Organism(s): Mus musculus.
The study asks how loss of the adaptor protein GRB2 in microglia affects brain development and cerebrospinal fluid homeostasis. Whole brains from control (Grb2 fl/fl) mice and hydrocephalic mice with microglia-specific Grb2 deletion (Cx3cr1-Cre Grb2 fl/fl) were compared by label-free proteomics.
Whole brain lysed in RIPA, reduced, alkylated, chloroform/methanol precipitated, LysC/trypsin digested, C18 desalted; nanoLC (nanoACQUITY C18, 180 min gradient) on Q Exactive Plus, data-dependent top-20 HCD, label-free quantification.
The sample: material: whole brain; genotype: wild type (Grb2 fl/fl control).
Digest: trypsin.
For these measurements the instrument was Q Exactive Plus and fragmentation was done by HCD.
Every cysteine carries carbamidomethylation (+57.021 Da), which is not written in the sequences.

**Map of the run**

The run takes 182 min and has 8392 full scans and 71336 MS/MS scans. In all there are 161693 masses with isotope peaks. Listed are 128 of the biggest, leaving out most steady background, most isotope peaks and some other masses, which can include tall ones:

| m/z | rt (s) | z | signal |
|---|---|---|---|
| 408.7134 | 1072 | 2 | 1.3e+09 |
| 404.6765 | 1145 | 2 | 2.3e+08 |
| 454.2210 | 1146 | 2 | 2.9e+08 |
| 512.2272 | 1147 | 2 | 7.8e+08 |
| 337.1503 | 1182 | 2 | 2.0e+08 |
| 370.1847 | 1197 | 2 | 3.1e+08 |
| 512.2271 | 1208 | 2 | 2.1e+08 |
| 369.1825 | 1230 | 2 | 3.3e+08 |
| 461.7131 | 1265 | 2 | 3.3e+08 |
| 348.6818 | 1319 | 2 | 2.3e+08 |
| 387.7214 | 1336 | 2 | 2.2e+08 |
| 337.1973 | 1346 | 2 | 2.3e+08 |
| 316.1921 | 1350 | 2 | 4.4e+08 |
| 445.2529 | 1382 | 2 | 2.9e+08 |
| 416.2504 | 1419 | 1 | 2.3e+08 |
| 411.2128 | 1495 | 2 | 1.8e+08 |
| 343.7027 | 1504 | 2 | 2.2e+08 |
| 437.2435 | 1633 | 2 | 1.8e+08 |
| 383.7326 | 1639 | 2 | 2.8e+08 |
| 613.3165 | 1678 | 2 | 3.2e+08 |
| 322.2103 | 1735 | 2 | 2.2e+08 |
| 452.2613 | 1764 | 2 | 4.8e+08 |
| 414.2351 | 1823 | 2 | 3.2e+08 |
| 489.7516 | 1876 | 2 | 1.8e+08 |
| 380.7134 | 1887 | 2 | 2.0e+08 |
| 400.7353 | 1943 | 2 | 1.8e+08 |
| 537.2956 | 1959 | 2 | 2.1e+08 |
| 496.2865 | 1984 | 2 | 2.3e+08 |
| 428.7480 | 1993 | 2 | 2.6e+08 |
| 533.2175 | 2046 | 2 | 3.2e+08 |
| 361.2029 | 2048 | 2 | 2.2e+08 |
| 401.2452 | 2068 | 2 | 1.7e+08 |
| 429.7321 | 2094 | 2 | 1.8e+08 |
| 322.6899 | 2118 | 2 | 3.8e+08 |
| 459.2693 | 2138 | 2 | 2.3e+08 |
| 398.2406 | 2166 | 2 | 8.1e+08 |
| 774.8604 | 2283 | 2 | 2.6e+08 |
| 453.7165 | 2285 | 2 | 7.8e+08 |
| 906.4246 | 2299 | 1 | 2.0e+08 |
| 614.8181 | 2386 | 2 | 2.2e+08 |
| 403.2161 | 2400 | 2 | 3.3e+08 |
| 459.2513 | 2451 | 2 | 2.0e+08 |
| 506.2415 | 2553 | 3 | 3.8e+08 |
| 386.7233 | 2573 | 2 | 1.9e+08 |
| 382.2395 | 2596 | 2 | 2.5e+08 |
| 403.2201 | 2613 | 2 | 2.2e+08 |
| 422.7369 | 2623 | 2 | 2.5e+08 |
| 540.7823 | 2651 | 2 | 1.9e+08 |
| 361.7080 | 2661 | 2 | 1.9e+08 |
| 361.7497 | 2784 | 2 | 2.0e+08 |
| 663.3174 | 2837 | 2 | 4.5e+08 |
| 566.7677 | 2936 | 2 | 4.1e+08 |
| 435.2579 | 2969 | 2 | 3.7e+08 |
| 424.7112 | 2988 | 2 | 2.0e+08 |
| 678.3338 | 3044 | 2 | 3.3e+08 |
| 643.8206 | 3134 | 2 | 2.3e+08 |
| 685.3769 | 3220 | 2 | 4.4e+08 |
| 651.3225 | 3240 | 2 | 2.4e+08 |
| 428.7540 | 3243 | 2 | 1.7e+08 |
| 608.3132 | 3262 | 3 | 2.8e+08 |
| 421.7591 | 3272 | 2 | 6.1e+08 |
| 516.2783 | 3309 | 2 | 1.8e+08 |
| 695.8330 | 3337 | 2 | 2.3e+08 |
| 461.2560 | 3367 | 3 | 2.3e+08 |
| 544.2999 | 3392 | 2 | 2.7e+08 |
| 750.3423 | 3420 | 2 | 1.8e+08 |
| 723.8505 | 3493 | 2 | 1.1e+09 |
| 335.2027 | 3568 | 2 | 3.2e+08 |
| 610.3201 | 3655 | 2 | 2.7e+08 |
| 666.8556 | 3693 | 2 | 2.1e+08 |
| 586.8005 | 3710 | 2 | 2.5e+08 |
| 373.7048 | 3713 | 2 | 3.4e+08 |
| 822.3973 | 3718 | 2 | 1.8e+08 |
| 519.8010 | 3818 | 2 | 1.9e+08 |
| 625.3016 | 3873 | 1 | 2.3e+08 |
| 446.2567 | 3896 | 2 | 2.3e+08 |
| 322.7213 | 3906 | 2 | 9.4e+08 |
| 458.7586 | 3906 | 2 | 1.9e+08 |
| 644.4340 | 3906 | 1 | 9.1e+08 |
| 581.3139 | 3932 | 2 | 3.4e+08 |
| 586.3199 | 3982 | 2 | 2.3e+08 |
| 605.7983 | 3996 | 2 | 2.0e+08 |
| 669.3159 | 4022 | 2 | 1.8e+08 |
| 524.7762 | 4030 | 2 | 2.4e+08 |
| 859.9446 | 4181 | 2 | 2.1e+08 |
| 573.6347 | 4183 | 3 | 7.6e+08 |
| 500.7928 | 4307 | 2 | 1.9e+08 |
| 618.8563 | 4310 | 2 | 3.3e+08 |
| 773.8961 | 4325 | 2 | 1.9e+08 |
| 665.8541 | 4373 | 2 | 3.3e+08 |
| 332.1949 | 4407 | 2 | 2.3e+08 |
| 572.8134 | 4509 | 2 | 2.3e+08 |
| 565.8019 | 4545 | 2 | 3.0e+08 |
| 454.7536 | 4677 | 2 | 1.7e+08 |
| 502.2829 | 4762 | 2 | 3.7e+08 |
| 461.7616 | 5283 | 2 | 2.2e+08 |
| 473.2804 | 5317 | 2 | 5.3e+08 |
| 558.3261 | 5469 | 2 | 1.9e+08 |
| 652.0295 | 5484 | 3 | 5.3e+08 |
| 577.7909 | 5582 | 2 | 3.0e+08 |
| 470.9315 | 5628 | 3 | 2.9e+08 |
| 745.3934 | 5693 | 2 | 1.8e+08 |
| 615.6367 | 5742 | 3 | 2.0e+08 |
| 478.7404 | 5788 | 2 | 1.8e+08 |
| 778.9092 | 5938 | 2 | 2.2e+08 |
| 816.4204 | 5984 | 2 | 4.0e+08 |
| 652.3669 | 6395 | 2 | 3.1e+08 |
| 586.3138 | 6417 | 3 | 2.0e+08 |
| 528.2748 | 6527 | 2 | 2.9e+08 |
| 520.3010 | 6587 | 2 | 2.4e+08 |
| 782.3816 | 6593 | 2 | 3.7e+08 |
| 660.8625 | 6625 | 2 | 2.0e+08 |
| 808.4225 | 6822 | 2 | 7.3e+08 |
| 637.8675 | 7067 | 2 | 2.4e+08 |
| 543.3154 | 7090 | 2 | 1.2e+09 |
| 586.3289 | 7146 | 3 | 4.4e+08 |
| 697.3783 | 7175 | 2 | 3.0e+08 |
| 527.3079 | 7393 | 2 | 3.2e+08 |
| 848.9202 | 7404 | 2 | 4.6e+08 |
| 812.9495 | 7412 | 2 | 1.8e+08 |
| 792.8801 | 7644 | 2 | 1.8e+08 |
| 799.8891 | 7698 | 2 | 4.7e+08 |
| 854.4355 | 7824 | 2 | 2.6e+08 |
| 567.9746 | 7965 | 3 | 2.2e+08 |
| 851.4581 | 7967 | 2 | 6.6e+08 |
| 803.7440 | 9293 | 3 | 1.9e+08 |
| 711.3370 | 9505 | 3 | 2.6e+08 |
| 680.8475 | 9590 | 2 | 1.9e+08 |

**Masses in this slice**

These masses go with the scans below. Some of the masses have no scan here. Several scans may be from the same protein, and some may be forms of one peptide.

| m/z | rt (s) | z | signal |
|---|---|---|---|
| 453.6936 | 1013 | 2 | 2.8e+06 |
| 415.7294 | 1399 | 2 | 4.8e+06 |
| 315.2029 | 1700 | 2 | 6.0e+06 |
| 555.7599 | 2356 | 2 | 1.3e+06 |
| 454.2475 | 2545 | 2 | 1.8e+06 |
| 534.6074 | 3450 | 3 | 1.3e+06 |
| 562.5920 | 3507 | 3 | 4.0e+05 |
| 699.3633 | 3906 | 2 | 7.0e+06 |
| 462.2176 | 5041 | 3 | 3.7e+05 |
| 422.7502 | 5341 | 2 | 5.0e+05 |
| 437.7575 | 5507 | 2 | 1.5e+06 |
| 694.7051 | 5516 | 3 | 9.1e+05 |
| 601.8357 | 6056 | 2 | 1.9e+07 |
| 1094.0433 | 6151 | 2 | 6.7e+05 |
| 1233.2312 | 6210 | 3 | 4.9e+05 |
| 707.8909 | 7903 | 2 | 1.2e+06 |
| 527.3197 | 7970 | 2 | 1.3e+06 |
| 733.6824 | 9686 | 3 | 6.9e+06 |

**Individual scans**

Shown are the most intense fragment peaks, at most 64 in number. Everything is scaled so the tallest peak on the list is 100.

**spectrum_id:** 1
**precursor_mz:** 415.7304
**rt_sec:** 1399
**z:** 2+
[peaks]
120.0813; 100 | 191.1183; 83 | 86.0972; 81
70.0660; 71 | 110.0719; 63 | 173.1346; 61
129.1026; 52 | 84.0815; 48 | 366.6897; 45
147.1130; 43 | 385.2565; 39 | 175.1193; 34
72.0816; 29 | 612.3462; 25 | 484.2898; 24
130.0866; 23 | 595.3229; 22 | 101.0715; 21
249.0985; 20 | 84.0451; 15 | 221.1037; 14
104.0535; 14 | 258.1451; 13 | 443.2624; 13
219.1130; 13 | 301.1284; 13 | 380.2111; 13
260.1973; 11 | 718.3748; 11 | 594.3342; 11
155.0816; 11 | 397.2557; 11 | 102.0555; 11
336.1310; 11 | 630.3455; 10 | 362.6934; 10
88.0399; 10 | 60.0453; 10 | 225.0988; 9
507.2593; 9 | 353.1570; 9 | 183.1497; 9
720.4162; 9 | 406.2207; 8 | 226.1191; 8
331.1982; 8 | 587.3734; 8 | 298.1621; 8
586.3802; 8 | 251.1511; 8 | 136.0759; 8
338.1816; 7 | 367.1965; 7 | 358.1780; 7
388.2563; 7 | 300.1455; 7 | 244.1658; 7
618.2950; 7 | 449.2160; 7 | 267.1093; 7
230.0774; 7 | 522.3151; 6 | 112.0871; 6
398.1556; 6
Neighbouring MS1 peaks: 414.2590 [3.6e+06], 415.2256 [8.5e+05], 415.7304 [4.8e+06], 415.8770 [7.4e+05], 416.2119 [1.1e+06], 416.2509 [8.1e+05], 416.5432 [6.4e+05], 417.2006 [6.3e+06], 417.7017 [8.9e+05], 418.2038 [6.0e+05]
Rank 1: AFQSHLK
Match confidence: 99%
Lower-ranked matches: none
From: Synaptojanin-1 (Synj1, Q8CHC4)
Assignments: 147.1130 y1; 260.1973 y2; 397.2557 y3; 484.2898 y4; 612.3462 y5; 380.2111 y6 2+; 219.1130 b2; 129.1026 y1-H2O; 130.0866 y1-NH3; 594.3342 y5-H2O; 595.3229 y5-NH3; 298.1621 y5-NH3 2+; 191.1183 a2; 225.0988 internal-SH; 251.1511 internal-HL; 338.1816 internal-SHL; 353.1570 internal-QSH; 60.0453 imm(S); 84.0451 imm(Q-NH3); 84.0815 imm(K-NH3); 86.0972 imm(L/I); 101.0715 imm(Q); 110.0719 imm(H); 120.0813 imm(F)

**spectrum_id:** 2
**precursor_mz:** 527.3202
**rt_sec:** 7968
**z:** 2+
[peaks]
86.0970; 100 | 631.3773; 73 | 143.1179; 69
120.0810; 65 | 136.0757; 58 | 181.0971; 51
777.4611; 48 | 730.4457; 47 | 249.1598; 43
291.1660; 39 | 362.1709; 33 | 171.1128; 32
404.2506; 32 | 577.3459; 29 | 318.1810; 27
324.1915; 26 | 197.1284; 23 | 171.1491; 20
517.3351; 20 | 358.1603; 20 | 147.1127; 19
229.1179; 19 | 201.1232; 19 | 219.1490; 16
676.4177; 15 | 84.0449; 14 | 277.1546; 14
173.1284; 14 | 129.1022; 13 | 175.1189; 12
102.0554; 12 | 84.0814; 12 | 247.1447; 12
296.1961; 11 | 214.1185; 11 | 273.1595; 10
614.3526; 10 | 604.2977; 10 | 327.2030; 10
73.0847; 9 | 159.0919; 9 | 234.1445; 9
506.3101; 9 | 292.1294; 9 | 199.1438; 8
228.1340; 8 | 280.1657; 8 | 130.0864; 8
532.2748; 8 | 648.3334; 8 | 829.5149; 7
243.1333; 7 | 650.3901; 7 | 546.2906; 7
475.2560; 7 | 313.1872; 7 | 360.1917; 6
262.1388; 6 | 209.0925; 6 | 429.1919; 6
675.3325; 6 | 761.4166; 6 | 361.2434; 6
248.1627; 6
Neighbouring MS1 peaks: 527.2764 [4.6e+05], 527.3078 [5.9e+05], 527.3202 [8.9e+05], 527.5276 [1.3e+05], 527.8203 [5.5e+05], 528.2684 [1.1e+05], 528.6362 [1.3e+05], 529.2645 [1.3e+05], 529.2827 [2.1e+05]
Rank 1: [-17.0265]-QIVVNLLGSK
Match confidence: 99%
Lower-ranked matches: none
From: Synaptojanin-1 (Synj1, Q8CHC4)
Assignments: 147.1127 y1; 234.1445 y2; 291.1660 y3; 404.2506 y4; 517.3351 y5; 631.3773 y6; 730.4457 y7; 829.5149 y8; 324.1915 b3; 650.3901 b6; 129.1022 y1-H2O; 130.0864 y1-NH3; 614.3526 y6-NH3; 84.0449 a1; 197.1284 a2; 296.1961 a3; 313.1872 internal-VVN; 327.2030 internal-VNL; 84.0814 imm(K-NH3); 86.0970 imm(L/I)
Further peaks fit a co-eluting peptide: YLTVAAIFR/2 at m/z 527.31, with 175.1189 y1; 277.1546 b2; 506.3101 y4; 577.3459 y5; 676.4177 y6; 777.4611 y7

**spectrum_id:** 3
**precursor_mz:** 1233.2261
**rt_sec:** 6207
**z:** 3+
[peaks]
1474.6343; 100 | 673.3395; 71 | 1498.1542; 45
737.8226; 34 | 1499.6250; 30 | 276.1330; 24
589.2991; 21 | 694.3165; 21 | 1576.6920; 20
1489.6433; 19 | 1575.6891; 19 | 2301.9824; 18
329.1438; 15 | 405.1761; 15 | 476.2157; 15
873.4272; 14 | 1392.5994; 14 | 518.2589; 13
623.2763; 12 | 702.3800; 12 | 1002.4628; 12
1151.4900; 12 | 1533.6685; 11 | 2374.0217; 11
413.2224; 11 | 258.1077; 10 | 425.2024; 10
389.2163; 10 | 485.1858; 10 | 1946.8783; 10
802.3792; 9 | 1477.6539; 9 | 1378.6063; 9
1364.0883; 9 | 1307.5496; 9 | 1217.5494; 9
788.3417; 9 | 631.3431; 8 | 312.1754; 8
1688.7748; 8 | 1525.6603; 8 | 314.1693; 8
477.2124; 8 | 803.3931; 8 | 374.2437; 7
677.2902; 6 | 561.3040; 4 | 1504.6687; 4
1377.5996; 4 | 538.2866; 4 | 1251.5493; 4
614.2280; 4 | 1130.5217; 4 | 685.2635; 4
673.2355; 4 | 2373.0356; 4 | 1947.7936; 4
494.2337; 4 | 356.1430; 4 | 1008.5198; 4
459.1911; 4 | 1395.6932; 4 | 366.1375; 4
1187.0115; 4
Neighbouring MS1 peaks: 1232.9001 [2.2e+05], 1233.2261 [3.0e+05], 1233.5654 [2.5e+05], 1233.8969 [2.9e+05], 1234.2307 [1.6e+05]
Rank 1: ILFQEAPNGPGAEAPEEEELTPCSQEAEPYTHR isolated at M+1
Match confidence: 99%
Lower-ranked matches: none
From: Serine/threonine-protein kinase TAO2 (Taok2, Q6ZQ29)
Assignments: 312.1754 y2; 413.2224 y3; 673.3395 y5; 802.3792 y6; 873.4272 y7; 1002.4628 y8; 1130.5217 y9; 1217.5494 y10; 1377.5996 y11; 1474.6343 y12; 737.8226 y12 2+; 1575.6891 y13; 788.3417 y13 2+; 1688.7748 y14; 1946.8783 y16; 2301.9824 y19; 1151.4900 y19 2+; 2373.0356 y20; 1187.0115 y20 2+; 1251.5493 y21 2+; 1364.0883 y24 2+; 1392.5994 y25 2+; 1498.1542 y27 2+; 1533.6685 y28 2+; 374.2437 b3; 631.3431 b5; 702.3800 b6; 1395.6932 b14; 1489.6433 y27-NH3 2+; 258.1077 internal-QE; 276.1330 internal-FQ; 329.1438 internal-QEA; 356.1430 internal-PEE; 389.2163 internal-LFQ; 405.1761 internal-FQE; 476.2157 internal-FQEA; 485.1858 internal-PEEE; 494.2337 internal-PNGPGA; 518.2589 internal-LFQE; 614.2280 internal-PEEEE; 1378.6063 y11 isotope; 1576.6920 y13 isotope; 2374.0217 y20 isotope

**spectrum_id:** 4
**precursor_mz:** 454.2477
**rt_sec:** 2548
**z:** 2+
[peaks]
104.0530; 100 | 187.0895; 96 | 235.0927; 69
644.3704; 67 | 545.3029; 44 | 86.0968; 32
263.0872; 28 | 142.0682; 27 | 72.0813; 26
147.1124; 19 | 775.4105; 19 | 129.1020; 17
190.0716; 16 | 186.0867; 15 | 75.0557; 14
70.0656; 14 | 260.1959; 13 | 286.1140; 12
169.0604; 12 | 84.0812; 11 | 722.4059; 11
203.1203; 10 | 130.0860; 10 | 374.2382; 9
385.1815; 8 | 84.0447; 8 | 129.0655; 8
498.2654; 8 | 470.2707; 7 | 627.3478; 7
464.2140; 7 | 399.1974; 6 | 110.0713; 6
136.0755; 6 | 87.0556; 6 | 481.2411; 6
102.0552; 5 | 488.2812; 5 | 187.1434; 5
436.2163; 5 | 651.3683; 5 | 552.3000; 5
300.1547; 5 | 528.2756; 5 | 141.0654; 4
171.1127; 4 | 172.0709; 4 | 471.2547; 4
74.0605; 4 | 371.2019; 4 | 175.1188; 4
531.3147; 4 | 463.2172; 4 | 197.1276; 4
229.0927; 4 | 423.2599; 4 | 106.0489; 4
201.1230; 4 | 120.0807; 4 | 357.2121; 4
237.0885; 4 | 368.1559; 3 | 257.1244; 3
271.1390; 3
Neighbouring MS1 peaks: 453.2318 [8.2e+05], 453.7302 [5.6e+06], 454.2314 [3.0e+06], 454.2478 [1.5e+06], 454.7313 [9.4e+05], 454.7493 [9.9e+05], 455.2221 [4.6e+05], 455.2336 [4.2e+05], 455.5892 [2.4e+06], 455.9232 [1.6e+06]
Rank 1: GQAVEYLK
Match confidence: 90%
Lower-ranked matches: none
From: VIP36-like protein (Lman2l, P59481)
Assignments: 147.1124 y1; 260.1959 y2; 423.2599 y3; 552.3000 y4; 651.3683 y5; 722.4059 y6; 186.0867 b2; 257.1244 b3; 129.1020 y1-H2O; 130.0860 y1-NH3; 169.0604 b2-NH3; 72.0813 imm(V); 84.0447 imm(E-H2O); 84.0812 imm(K-NH3); 86.0968 imm(L/I); 102.0552 imm(E); 136.0755 imm(Y)

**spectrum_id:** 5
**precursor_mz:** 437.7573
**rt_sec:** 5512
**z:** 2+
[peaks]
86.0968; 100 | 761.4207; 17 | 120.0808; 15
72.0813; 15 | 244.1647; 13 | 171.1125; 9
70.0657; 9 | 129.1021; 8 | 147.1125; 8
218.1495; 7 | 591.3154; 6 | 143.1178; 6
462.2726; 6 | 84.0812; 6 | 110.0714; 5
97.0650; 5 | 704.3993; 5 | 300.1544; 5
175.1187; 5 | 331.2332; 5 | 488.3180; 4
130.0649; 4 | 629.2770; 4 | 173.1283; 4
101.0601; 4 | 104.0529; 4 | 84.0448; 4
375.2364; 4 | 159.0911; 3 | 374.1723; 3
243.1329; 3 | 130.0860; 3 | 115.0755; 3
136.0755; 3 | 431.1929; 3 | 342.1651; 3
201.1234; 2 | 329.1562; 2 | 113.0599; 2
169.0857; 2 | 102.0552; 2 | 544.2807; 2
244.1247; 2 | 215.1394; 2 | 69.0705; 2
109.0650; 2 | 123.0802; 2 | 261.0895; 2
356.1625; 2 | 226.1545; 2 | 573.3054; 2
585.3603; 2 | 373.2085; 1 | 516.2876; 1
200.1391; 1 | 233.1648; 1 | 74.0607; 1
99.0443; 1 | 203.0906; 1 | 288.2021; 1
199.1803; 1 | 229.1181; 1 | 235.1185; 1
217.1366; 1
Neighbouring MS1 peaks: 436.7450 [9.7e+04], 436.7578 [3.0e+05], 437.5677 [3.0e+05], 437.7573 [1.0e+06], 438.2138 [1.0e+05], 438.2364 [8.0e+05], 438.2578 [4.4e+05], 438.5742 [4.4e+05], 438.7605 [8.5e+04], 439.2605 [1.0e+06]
Rank 1: LGLEMLAK
Match confidence: 99%
Lower-ranked matches: none
From: Synaptojanin-1 (Synj1, Q8CHC4)
Assignments: 147.1125 y1; 218.1495 y2; 331.2332 y3; 462.2726 y4; 591.3154 y5; 704.3993 y6; 761.4207 y7; 171.1125 b2; 544.2807 b5; 129.1021 y1-H2O; 130.0860 y1-NH3; 200.1391 y2-H2O; 201.1234 y2-NH3; 573.3054 y5-H2O; 143.1178 a2; 516.2876 a5; 215.1394 internal-LE-CO; 243.1329 internal-LE; 261.0895 internal-EM; 300.1544 internal-GLE; 356.1625 internal-LEM-H2O; 374.1723 internal-LEM; 431.1929 internal-GLEM; 84.0448 imm(E-H2O); 84.0812 imm(K-NH3); 86.0968 imm(L/I); 102.0552 imm(E); 104.0529 imm(M)

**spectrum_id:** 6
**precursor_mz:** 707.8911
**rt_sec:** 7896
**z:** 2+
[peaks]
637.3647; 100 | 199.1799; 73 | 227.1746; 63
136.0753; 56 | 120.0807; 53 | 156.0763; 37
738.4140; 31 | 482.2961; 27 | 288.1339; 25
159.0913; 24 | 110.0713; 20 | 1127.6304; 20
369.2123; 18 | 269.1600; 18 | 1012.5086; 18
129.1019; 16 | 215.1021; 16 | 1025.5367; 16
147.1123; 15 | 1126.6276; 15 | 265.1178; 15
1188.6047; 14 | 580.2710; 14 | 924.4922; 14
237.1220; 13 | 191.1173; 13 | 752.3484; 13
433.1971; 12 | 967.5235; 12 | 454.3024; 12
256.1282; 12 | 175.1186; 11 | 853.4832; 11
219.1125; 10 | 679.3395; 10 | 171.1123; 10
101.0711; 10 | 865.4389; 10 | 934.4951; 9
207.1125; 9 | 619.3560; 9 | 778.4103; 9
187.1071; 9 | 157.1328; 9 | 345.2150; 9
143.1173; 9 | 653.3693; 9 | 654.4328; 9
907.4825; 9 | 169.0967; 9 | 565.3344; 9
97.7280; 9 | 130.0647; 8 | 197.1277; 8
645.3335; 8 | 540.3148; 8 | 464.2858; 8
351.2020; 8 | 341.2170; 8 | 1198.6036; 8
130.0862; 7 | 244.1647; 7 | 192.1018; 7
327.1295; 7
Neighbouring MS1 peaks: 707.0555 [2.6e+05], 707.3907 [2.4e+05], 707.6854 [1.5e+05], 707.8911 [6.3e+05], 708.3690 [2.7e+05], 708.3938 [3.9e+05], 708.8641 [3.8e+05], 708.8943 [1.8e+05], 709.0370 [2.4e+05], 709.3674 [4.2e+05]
Rank 1: ILYTWTPGTLLH
Match confidence: 99%
Lower-ranked matches: none
From: Synaptojanin-1 (Synj1, Q8CHC4)
Assignments: 156.0763 y1; 269.1600 y2; 540.3148 y5; 637.3647 y6; 738.4140 y7; 924.4922 y8; 1025.5367 y9; 1188.6047 y10; 227.1746 b2; 778.4103 b6; 619.3560 y6-H2O; 199.1799 a2; 237.1220 internal-YT-CO; 256.1282 internal-TPG; 265.1178 internal-YT; 288.1339 internal-TW; 369.2123 internal-PGTL; 482.2961 internal-PGTLL; 110.0713 imm(H); 136.0753 imm(Y); 159.0913 imm(W)

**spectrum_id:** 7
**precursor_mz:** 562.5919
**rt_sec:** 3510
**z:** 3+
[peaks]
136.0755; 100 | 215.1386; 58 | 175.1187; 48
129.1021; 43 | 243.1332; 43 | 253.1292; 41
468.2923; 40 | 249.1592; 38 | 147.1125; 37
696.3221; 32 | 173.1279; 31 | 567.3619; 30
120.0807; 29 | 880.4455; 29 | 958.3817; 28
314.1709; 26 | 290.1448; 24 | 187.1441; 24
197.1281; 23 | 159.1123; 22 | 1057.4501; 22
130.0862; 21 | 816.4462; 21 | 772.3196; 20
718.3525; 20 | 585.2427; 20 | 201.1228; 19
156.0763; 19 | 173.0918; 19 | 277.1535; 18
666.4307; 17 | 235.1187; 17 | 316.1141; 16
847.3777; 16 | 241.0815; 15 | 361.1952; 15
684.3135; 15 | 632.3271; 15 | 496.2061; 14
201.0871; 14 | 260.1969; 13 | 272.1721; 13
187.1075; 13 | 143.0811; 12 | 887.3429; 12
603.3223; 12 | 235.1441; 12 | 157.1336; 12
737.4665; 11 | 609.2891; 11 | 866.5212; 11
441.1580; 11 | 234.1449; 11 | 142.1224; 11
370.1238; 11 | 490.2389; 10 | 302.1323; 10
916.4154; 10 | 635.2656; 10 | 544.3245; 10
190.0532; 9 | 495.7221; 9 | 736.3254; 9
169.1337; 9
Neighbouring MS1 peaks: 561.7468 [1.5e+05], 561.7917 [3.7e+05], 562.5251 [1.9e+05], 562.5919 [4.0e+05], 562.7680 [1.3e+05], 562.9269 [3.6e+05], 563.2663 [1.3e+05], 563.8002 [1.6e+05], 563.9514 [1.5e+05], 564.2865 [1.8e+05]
Rank 1: LTAEDVVADHTEDDR
Match confidence: 99%
Lower-ranked matches: none
From: Testis development-related protein (Tdrp, Q8C5P7)
Assignments: 175.1187 y1; 290.1448 y2; 635.2656 y5; 772.3196 y6; 887.3429 y7; 958.3817 y8; 1057.4501 y9; 215.1386 b2; 197.1281 b2-H2O; 187.1441 a2; 302.1323 internal-TAE; 316.1141 internal-AED
Further peaks fit a co-eluting peptide: LEAISIM[+15.9949]DSK/2 at m/z 561.79, with 147.1125 y1; 234.1449 y2; 243.1332 b2; 314.1709 b3; 496.2061 y4; 609.2891 y5; 696.3221 y6; 880.4455 y8

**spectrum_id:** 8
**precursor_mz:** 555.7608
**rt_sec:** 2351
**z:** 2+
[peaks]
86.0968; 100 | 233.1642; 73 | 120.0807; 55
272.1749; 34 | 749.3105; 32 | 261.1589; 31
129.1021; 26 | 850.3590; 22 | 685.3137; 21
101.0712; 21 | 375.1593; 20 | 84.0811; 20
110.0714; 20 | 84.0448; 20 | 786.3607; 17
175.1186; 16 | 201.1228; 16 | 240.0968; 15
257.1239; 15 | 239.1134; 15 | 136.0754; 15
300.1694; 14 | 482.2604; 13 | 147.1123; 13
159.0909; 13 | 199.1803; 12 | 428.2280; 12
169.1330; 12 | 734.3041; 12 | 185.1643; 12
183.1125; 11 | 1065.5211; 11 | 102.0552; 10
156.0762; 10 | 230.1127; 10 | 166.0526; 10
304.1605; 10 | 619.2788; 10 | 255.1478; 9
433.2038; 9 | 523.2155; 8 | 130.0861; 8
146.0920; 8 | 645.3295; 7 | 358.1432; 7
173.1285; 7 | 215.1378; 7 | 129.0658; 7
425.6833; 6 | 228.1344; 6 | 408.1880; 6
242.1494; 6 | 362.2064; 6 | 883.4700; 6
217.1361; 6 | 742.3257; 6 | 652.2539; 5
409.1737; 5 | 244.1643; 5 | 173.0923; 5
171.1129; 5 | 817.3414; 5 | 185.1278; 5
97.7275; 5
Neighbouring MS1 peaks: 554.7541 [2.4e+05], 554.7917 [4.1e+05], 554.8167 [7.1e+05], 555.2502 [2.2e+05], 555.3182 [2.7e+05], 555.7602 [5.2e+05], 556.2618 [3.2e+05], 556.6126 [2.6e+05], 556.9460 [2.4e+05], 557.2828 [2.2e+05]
Rank 1: FITPEDM[+15.9949]NK
Match confidence: 99%
Lower-ranked matches: none
From: Heat shock 70 kDa protein 4L (Hspa4l, P48722)
Assignments: 147.1123 y1; 408.1880 y3; 523.2155 y4; 652.2539 y5; 749.3105 y6; 375.1593 y6 2+; 425.6833 y7 2+; 261.1589 b2; 362.2064 b3; 850.3590 b7; 129.1021 y1-H2O; 130.0861 y1-NH3; 786.3607 y7-CH4SO; 685.3137 b6-H2O; 233.1642 a2; 215.1378 internal-IT; 84.0448 imm(E-H2O); 84.0811 imm(K-NH3); 86.0968 imm(L/I); 102.0552 imm(E); 120.0807 imm(F)

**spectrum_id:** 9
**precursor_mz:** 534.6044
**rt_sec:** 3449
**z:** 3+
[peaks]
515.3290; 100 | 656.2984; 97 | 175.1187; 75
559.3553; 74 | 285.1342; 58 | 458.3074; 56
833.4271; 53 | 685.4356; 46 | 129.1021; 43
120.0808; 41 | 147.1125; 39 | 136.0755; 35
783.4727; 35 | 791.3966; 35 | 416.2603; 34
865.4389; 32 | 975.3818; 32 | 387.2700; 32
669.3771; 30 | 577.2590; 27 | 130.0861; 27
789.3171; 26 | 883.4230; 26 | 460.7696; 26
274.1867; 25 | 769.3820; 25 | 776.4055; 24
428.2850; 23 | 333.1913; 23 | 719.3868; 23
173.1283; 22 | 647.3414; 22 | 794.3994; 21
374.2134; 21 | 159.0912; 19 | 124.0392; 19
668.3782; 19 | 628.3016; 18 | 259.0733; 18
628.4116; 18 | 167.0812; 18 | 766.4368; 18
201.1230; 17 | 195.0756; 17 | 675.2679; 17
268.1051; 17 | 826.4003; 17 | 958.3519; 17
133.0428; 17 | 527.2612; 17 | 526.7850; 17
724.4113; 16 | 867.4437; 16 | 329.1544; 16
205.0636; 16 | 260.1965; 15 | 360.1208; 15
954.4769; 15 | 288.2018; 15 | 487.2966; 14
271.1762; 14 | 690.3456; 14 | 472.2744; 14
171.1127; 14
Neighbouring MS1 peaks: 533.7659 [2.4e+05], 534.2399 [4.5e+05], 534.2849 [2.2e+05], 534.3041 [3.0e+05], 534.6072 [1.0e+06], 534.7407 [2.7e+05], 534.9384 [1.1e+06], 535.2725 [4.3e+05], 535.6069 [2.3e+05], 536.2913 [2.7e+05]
Rank 1: DGRPTELGGCTAIVR
Match confidence: 90%
Lower-ranked matches: none
From: VIP36-like protein (Lman2l, P59481)
Assignments: 175.1187 y1; 274.1867 y2; 387.2700 y3; 458.3074 y4; 559.3553 y5; 719.3868 y6; 776.4055 y7; 833.4271 y8; 329.1544 b3; 527.2612 b5; 656.2984 b6; 769.3820 b7; 826.4003 b8; 883.4230 b9; 271.1762 y5-H2O 2+; 628.3016 a6; 133.0428 imm(C(cam))

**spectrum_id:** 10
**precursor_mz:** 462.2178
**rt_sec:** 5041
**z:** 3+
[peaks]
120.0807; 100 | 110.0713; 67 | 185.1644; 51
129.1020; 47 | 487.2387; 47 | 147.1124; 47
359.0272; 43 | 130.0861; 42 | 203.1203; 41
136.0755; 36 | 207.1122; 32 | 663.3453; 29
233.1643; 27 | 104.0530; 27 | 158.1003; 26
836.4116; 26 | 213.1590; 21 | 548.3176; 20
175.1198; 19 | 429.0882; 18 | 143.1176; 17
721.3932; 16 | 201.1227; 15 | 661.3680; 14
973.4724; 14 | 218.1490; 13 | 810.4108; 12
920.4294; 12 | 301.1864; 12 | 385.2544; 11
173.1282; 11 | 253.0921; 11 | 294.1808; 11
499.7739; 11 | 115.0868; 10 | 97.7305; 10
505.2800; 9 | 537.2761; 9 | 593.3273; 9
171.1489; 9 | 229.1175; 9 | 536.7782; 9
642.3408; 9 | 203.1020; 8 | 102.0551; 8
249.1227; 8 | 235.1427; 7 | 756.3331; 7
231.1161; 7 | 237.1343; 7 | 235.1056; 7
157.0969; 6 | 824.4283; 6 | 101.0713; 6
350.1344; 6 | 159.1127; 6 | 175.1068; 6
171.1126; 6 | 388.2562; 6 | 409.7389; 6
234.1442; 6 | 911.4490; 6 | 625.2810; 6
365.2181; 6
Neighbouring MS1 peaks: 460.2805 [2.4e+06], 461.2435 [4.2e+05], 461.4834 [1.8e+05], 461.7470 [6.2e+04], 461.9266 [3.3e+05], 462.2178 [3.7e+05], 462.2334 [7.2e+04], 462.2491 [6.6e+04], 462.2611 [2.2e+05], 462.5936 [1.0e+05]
Rank 1: MVSFDYHQMVK
Match confidence: 80%
Lower-ranked matches: something else (prob. 20%)
From: Synaptojanin-1 (Synj1, Q8CHC4), if the peptide is right
Assignments: 147.1124 y1; 505.2800 y4; 642.3408 y5; 920.4294 y7; 231.1161 b2; 129.1020 y1-H2O; 130.0861 y1-NH3; 203.1203 a2; 350.1344 internal-SFD; 101.0713 imm(Q); 104.0530 imm(M); 110.0713 imm(H); 120.0807 imm(F); 136.0755 imm(Y)

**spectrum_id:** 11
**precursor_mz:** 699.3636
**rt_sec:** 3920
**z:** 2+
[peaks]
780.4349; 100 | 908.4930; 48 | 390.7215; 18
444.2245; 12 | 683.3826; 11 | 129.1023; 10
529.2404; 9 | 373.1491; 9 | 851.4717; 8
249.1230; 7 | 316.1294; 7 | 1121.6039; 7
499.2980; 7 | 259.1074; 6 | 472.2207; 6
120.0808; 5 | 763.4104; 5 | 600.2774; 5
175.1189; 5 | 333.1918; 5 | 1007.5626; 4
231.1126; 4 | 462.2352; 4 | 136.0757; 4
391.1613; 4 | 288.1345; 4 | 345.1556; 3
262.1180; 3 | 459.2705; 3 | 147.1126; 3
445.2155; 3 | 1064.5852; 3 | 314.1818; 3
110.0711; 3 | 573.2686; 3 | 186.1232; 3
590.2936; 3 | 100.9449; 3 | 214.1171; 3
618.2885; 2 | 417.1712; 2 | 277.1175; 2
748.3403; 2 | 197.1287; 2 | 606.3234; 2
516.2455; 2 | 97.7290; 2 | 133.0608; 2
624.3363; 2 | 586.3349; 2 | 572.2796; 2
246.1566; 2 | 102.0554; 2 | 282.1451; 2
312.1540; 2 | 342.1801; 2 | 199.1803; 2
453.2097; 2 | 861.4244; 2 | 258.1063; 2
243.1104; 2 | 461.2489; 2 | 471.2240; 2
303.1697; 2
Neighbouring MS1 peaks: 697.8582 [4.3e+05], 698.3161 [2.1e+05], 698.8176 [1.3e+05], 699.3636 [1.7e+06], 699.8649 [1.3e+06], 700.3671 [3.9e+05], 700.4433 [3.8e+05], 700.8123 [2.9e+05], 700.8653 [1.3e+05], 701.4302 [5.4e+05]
Rank 1: EFGGVGAPPSPGVAR
Match confidence: 99%
Lower-ranked matches: none
From: Synaptojanin-1 (Synj1, Q8CHC4)
Assignments: 175.1189 y1; 246.1566 y2; 499.2980 y5; 586.3349 y6; 683.3826 y7; 780.4349 y8; 390.7215 y8 2+; 851.4717 y9; 908.4930 y10; 1007.5626 y11; 1064.5852 y12; 1121.6039 y13; 277.1175 b2; 391.1613 b4; 618.2885 b7; 333.1918 y7-H2O 2+; 763.4104 y8-NH3; 259.1074 b2-H2O; 316.1294 b3-H2O; 373.1491 b4-H2O; 472.2207 b5-H2O; 529.2404 b6-H2O; 600.2774 b7-H2O; 102.0554 a1; 249.1230 a2; 590.2936 a7; 214.1171 internal-GGV; 262.1180 internal-FGG; 282.1451 internal-PPS; 120.0808 imm(F)

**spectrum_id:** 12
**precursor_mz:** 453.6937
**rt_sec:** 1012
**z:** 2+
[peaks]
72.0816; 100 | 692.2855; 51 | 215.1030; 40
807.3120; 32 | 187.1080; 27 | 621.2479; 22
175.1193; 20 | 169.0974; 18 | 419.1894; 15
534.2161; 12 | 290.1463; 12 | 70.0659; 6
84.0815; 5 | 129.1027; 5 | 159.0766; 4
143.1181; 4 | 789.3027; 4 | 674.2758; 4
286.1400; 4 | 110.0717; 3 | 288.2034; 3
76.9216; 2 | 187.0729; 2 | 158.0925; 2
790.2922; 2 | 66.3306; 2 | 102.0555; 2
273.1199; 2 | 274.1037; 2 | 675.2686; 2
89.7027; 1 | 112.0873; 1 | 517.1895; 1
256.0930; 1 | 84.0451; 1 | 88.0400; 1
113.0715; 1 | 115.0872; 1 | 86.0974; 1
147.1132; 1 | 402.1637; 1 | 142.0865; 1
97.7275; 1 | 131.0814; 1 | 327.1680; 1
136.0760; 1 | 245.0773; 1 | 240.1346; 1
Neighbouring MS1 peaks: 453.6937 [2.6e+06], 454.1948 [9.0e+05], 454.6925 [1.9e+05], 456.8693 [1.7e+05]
Rank 1: VDASDEDR
Match confidence: 99%
Lower-ranked matches: none
From: Synaptojanin-1 (Synj1, Q8CHC4)
Assignments: 175.1193 y1; 290.1463 y2; 419.1894 y3; 534.2161 y4; 621.2479 y5; 692.2855 y6; 807.3120 y7; 215.1030 b2; 286.1400 b3; 158.0925 y1-NH3; 273.1199 y2-NH3; 402.1637 y3-NH3; 517.1895 y4-NH3; 674.2758 y6-H2O; 789.3027 y7-H2O; 790.2922 y7-NH3; 187.1080 a2; 131.0814 internal-AS-CO; 159.0766 internal-AS; 187.0729 internal-DA; 245.0773 internal-DE; 256.0930 internal-DAS-H2O; 274.1037 internal-DAS; 72.0816 imm(V); 84.0451 imm(E-H2O); 88.0400 imm(D); 102.0555 imm(E); 112.0873 imm(R-NH3)

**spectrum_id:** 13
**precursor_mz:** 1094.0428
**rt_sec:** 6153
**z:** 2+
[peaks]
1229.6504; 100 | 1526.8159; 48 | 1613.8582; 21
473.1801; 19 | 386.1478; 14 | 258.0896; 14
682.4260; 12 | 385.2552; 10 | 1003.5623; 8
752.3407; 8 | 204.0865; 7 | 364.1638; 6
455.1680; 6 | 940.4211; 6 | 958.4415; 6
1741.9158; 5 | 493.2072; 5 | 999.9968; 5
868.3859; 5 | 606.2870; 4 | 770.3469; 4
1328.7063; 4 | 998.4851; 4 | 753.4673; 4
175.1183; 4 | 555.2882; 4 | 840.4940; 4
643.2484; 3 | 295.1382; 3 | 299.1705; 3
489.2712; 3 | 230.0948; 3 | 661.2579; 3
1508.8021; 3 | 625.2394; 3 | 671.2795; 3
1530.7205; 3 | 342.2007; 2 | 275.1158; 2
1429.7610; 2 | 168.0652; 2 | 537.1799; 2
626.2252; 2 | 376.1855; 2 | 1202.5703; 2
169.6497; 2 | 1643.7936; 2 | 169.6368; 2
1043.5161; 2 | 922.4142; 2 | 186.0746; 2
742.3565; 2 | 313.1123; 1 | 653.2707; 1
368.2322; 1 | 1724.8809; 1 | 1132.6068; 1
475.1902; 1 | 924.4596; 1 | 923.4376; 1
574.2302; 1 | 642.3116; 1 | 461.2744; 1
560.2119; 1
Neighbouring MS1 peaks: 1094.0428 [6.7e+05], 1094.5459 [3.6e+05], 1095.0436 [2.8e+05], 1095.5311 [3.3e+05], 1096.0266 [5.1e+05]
Rank 1: TSPCQSPTVPEYSAPSLPIR
Match confidence: 99%
Lower-ranked matches: none
From: Synaptojanin-1 (Synj1, Q8CHC4)
Assignments: 175.1183 y1; 385.2552 y3; 682.4260 y6; 753.4673 y7; 840.4940 y8; 1003.5623 y9; 1132.6068 y10; 1229.6504 y11; 1328.7063 y12; 1429.7610 y13; 1526.8159 y14; 1613.8582 y15; 1741.9158 y16; 999.9968 y18 2+; 1043.5161 y19 2+; 574.2302 b5; 661.2579 b6; 958.4415 b9; 368.2322 y3-NH3; 1508.8021 y14-H2O; 1724.8809 y16-NH3; 643.2484 b6-H2O; 940.4211 b9-H2O; 230.0948 internal-PC-CO; 258.0896 internal-PC; 386.1478 internal-PCQ; 473.1801 internal-SPCQ; 671.2795 internal-PCQSPT

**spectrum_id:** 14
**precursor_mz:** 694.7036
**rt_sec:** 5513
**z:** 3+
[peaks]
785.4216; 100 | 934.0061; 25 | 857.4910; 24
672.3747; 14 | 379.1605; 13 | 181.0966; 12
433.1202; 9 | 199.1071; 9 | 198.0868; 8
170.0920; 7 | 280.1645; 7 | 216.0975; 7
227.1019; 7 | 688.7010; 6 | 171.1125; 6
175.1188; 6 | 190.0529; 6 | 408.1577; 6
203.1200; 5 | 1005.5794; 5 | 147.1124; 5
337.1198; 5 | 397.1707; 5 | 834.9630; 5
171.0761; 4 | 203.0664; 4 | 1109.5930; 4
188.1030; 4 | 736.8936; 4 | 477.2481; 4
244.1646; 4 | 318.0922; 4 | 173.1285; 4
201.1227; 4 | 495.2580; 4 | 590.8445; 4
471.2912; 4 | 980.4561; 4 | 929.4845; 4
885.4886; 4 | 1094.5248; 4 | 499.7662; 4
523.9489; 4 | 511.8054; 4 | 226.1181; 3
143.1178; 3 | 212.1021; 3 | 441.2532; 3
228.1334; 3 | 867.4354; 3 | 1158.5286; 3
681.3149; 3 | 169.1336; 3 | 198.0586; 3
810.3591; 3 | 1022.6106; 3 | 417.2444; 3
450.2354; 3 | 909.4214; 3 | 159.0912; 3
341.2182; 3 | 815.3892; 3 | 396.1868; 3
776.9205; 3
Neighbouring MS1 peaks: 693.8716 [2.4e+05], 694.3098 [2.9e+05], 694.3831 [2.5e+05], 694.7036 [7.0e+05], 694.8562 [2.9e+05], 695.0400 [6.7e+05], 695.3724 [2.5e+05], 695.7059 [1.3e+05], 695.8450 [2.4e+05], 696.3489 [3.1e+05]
Rank 1: QSPTVPEYSAPSLPIRPSR
Match confidence: 99%
Lower-ranked matches: none
From: Synaptojanin-1 (Synj1, Q8CHC4)
Assignments: 175.1188 y1; 1022.6106 y9; 511.8054 y9 2+; 590.8445 y11 2+; 672.3747 y12 2+; 736.8936 y13 2+; 785.4216 y14 2+; 834.9630 y15 2+; 885.4886 y16 2+; 934.0061 y17 2+; 216.0975 b2; 1005.5794 y9-NH3; 198.0868 b2-H2O; 396.1868 b4-H2O; 397.1707 b4-NH3; 495.2580 b5-H2O; 188.1030 a2; 688.7010 precursor-H2O 3+; 171.1125 internal-PT-CO; 173.1285 internal-TV-CO; 181.0966 internal-PT-H2O; 199.1071 internal-PT; 201.1227 internal-TV; 227.1019 internal-PE

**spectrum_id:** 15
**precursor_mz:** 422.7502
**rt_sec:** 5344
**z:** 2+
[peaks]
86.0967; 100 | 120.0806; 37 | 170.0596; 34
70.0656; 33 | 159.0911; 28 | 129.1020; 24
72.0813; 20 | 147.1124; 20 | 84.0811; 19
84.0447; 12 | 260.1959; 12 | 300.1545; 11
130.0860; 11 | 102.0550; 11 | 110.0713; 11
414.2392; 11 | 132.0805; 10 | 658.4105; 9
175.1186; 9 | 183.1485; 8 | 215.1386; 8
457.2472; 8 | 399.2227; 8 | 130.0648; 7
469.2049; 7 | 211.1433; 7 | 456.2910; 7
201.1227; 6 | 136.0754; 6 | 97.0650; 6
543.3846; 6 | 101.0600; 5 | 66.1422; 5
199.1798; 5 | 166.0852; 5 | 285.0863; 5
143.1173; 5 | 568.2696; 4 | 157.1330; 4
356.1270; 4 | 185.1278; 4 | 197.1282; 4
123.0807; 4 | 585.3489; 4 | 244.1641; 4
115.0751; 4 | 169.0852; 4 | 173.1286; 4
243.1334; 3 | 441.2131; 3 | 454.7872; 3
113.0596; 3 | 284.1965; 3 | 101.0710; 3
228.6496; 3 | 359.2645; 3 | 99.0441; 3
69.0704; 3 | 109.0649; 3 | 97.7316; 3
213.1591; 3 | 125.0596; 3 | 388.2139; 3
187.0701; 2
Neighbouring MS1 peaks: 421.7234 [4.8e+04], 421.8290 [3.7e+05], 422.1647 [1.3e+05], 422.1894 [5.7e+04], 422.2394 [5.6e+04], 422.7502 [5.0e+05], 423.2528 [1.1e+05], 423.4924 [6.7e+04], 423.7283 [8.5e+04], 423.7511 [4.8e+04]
Rank 1: WDALVLK
Match confidence: 85%
Lower-ranked matches: WDALVIK (prob. 10%)
Mass alone cannot separate the I and L versions.
From: Testis development-related protein (Tdrp, Q8C5P7) (or a close relative)
Assignments, taking the likeliest candidate: 147.1124 y1; 260.1959 y2; 359.2645 y3; 543.3846 y5; 658.4105 y6; 129.1020 y1-H2O; 130.0860 y1-NH3; 414.2392 precursor-NH3 2+; 284.1965 internal-ALV; 300.1545 internal-DAL; 399.2227 internal-DALV; 72.0813 imm(V); 84.0811 imm(K-NH3); 86.0967 imm(L/I); 159.0911 imm(W)

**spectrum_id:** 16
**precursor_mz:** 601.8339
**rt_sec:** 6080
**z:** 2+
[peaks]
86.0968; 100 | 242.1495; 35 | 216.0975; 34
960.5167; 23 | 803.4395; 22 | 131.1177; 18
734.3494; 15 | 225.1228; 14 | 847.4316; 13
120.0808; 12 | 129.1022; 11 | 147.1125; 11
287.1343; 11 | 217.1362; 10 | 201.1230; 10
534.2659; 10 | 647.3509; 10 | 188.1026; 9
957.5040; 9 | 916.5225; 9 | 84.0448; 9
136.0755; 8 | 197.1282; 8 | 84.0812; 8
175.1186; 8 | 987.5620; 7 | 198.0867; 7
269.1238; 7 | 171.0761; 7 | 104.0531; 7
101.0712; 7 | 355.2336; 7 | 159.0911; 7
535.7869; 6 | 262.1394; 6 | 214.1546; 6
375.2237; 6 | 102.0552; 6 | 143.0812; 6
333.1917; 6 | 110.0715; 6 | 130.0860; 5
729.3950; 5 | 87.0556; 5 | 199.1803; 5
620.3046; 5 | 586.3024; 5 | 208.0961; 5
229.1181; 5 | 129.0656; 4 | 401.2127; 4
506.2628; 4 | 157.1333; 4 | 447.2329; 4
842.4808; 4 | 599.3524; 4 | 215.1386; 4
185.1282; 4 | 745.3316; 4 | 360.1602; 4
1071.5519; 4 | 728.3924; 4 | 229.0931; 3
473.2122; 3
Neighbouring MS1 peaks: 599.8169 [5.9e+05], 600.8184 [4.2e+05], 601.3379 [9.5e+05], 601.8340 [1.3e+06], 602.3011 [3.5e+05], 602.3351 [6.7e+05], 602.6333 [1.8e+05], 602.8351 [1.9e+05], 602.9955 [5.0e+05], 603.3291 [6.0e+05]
Rank 1: NTALGVISNWK
Match confidence: 90%
Lower-ranked matches: none
From: Nitric oxide synthase 1 (Nos1, Q9Z0J4)
Assignments: 147.1125 y1; 333.1917 y2; 447.2329 y3; 534.2659 y4; 647.3509 y5; 803.4395 y7; 916.5225 y8; 987.5620 y9; 216.0975 b2; 287.1343 b3; 129.1022 y1-H2O; 130.0860 y1-NH3; 729.3950 y6-NH3; 198.0867 b2-H2O; 269.1238 b3-H2O; 87.0556 a1; 188.1026 a2; 157.1333 internal-AL-CO; 185.1282 internal-AL; 201.1230 internal-IS; 84.0812 imm(K-NH3); 86.0968 imm(L/I); 159.0911 imm(W)
Further peaks fit a co-eluting peptide: IQLINNMLDK/2 at m/z 601.33, with 242.1495 b2; 262.1394 y2; 355.2336 b3; 375.2237 y3; 506.2628 y4; 620.3046 y5; 734.3494 y6; 847.4316 y7; 960.5167 y8

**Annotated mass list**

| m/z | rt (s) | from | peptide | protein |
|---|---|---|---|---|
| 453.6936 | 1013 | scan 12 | VDASDEDR | Synj1 |
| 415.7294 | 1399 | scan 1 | AFQSHLK | Synj1 |
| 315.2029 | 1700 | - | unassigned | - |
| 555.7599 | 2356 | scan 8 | FITPEDM[+15.9949]NK | Hspa4l |
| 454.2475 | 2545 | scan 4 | GQAVEYLK | Lman2l |
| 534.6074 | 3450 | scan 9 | DGRPTELGGCTAIVR | Lman2l |
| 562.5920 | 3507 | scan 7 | LTAEDVVADHTEDDR | Tdrp |
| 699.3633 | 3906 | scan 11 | EFGGVGAPPSPGVAR | Synj1 |
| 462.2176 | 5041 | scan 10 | MVSFDYHQMVK (uncertain) | Synj1, if the peptide is right |
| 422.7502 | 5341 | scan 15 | WDALVLK | Tdrp (or a close relative) |
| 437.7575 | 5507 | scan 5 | LGLEMLAK | Synj1 |
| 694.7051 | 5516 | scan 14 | QSPTVPEYSAPSLPIRPSR | Synj1 |
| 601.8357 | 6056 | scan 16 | NTALGVISNWK | Nos1 |
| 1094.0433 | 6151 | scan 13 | TSPCQSPTVPEYSAPSLPIR | Synj1 |
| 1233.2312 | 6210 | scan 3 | ILFQEAPNGPGAEAPEEEELTPCSQEAEPYTHR isolated at M+1 | Taok2 |
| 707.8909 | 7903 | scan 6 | ILYTWTPGTLLH | Synj1 |
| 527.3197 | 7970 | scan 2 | [-17.0265]-QIVVNLLGSK | Synj1 |
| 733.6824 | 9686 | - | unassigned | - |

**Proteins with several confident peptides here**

- Scans 1, 2, 5, 6, 11, 12, 13 and 14: 8 peptides of Synaptojanin-1 (Synj1, Q8CHC4). These scans cover residues 108-115, 296-305, 314-320, 397-404, 837-848, 1048-1070 and 1138-1152 of its 1574 residues. Scan 10 may belong here too.
- Scans 4 and 9: 2 peptides of VIP36-like protein (Lman2l, P59481). These scans cover residues 44-51 and 190-204 of its 347 residues.
- Scans 7 and 15: 2 peptides of Testis development-related protein (Tdrp, Q8C5P7). These scans cover residues 85-91 and 110-124 of its 182 residues. 1 of the peptides could also come from a close relative.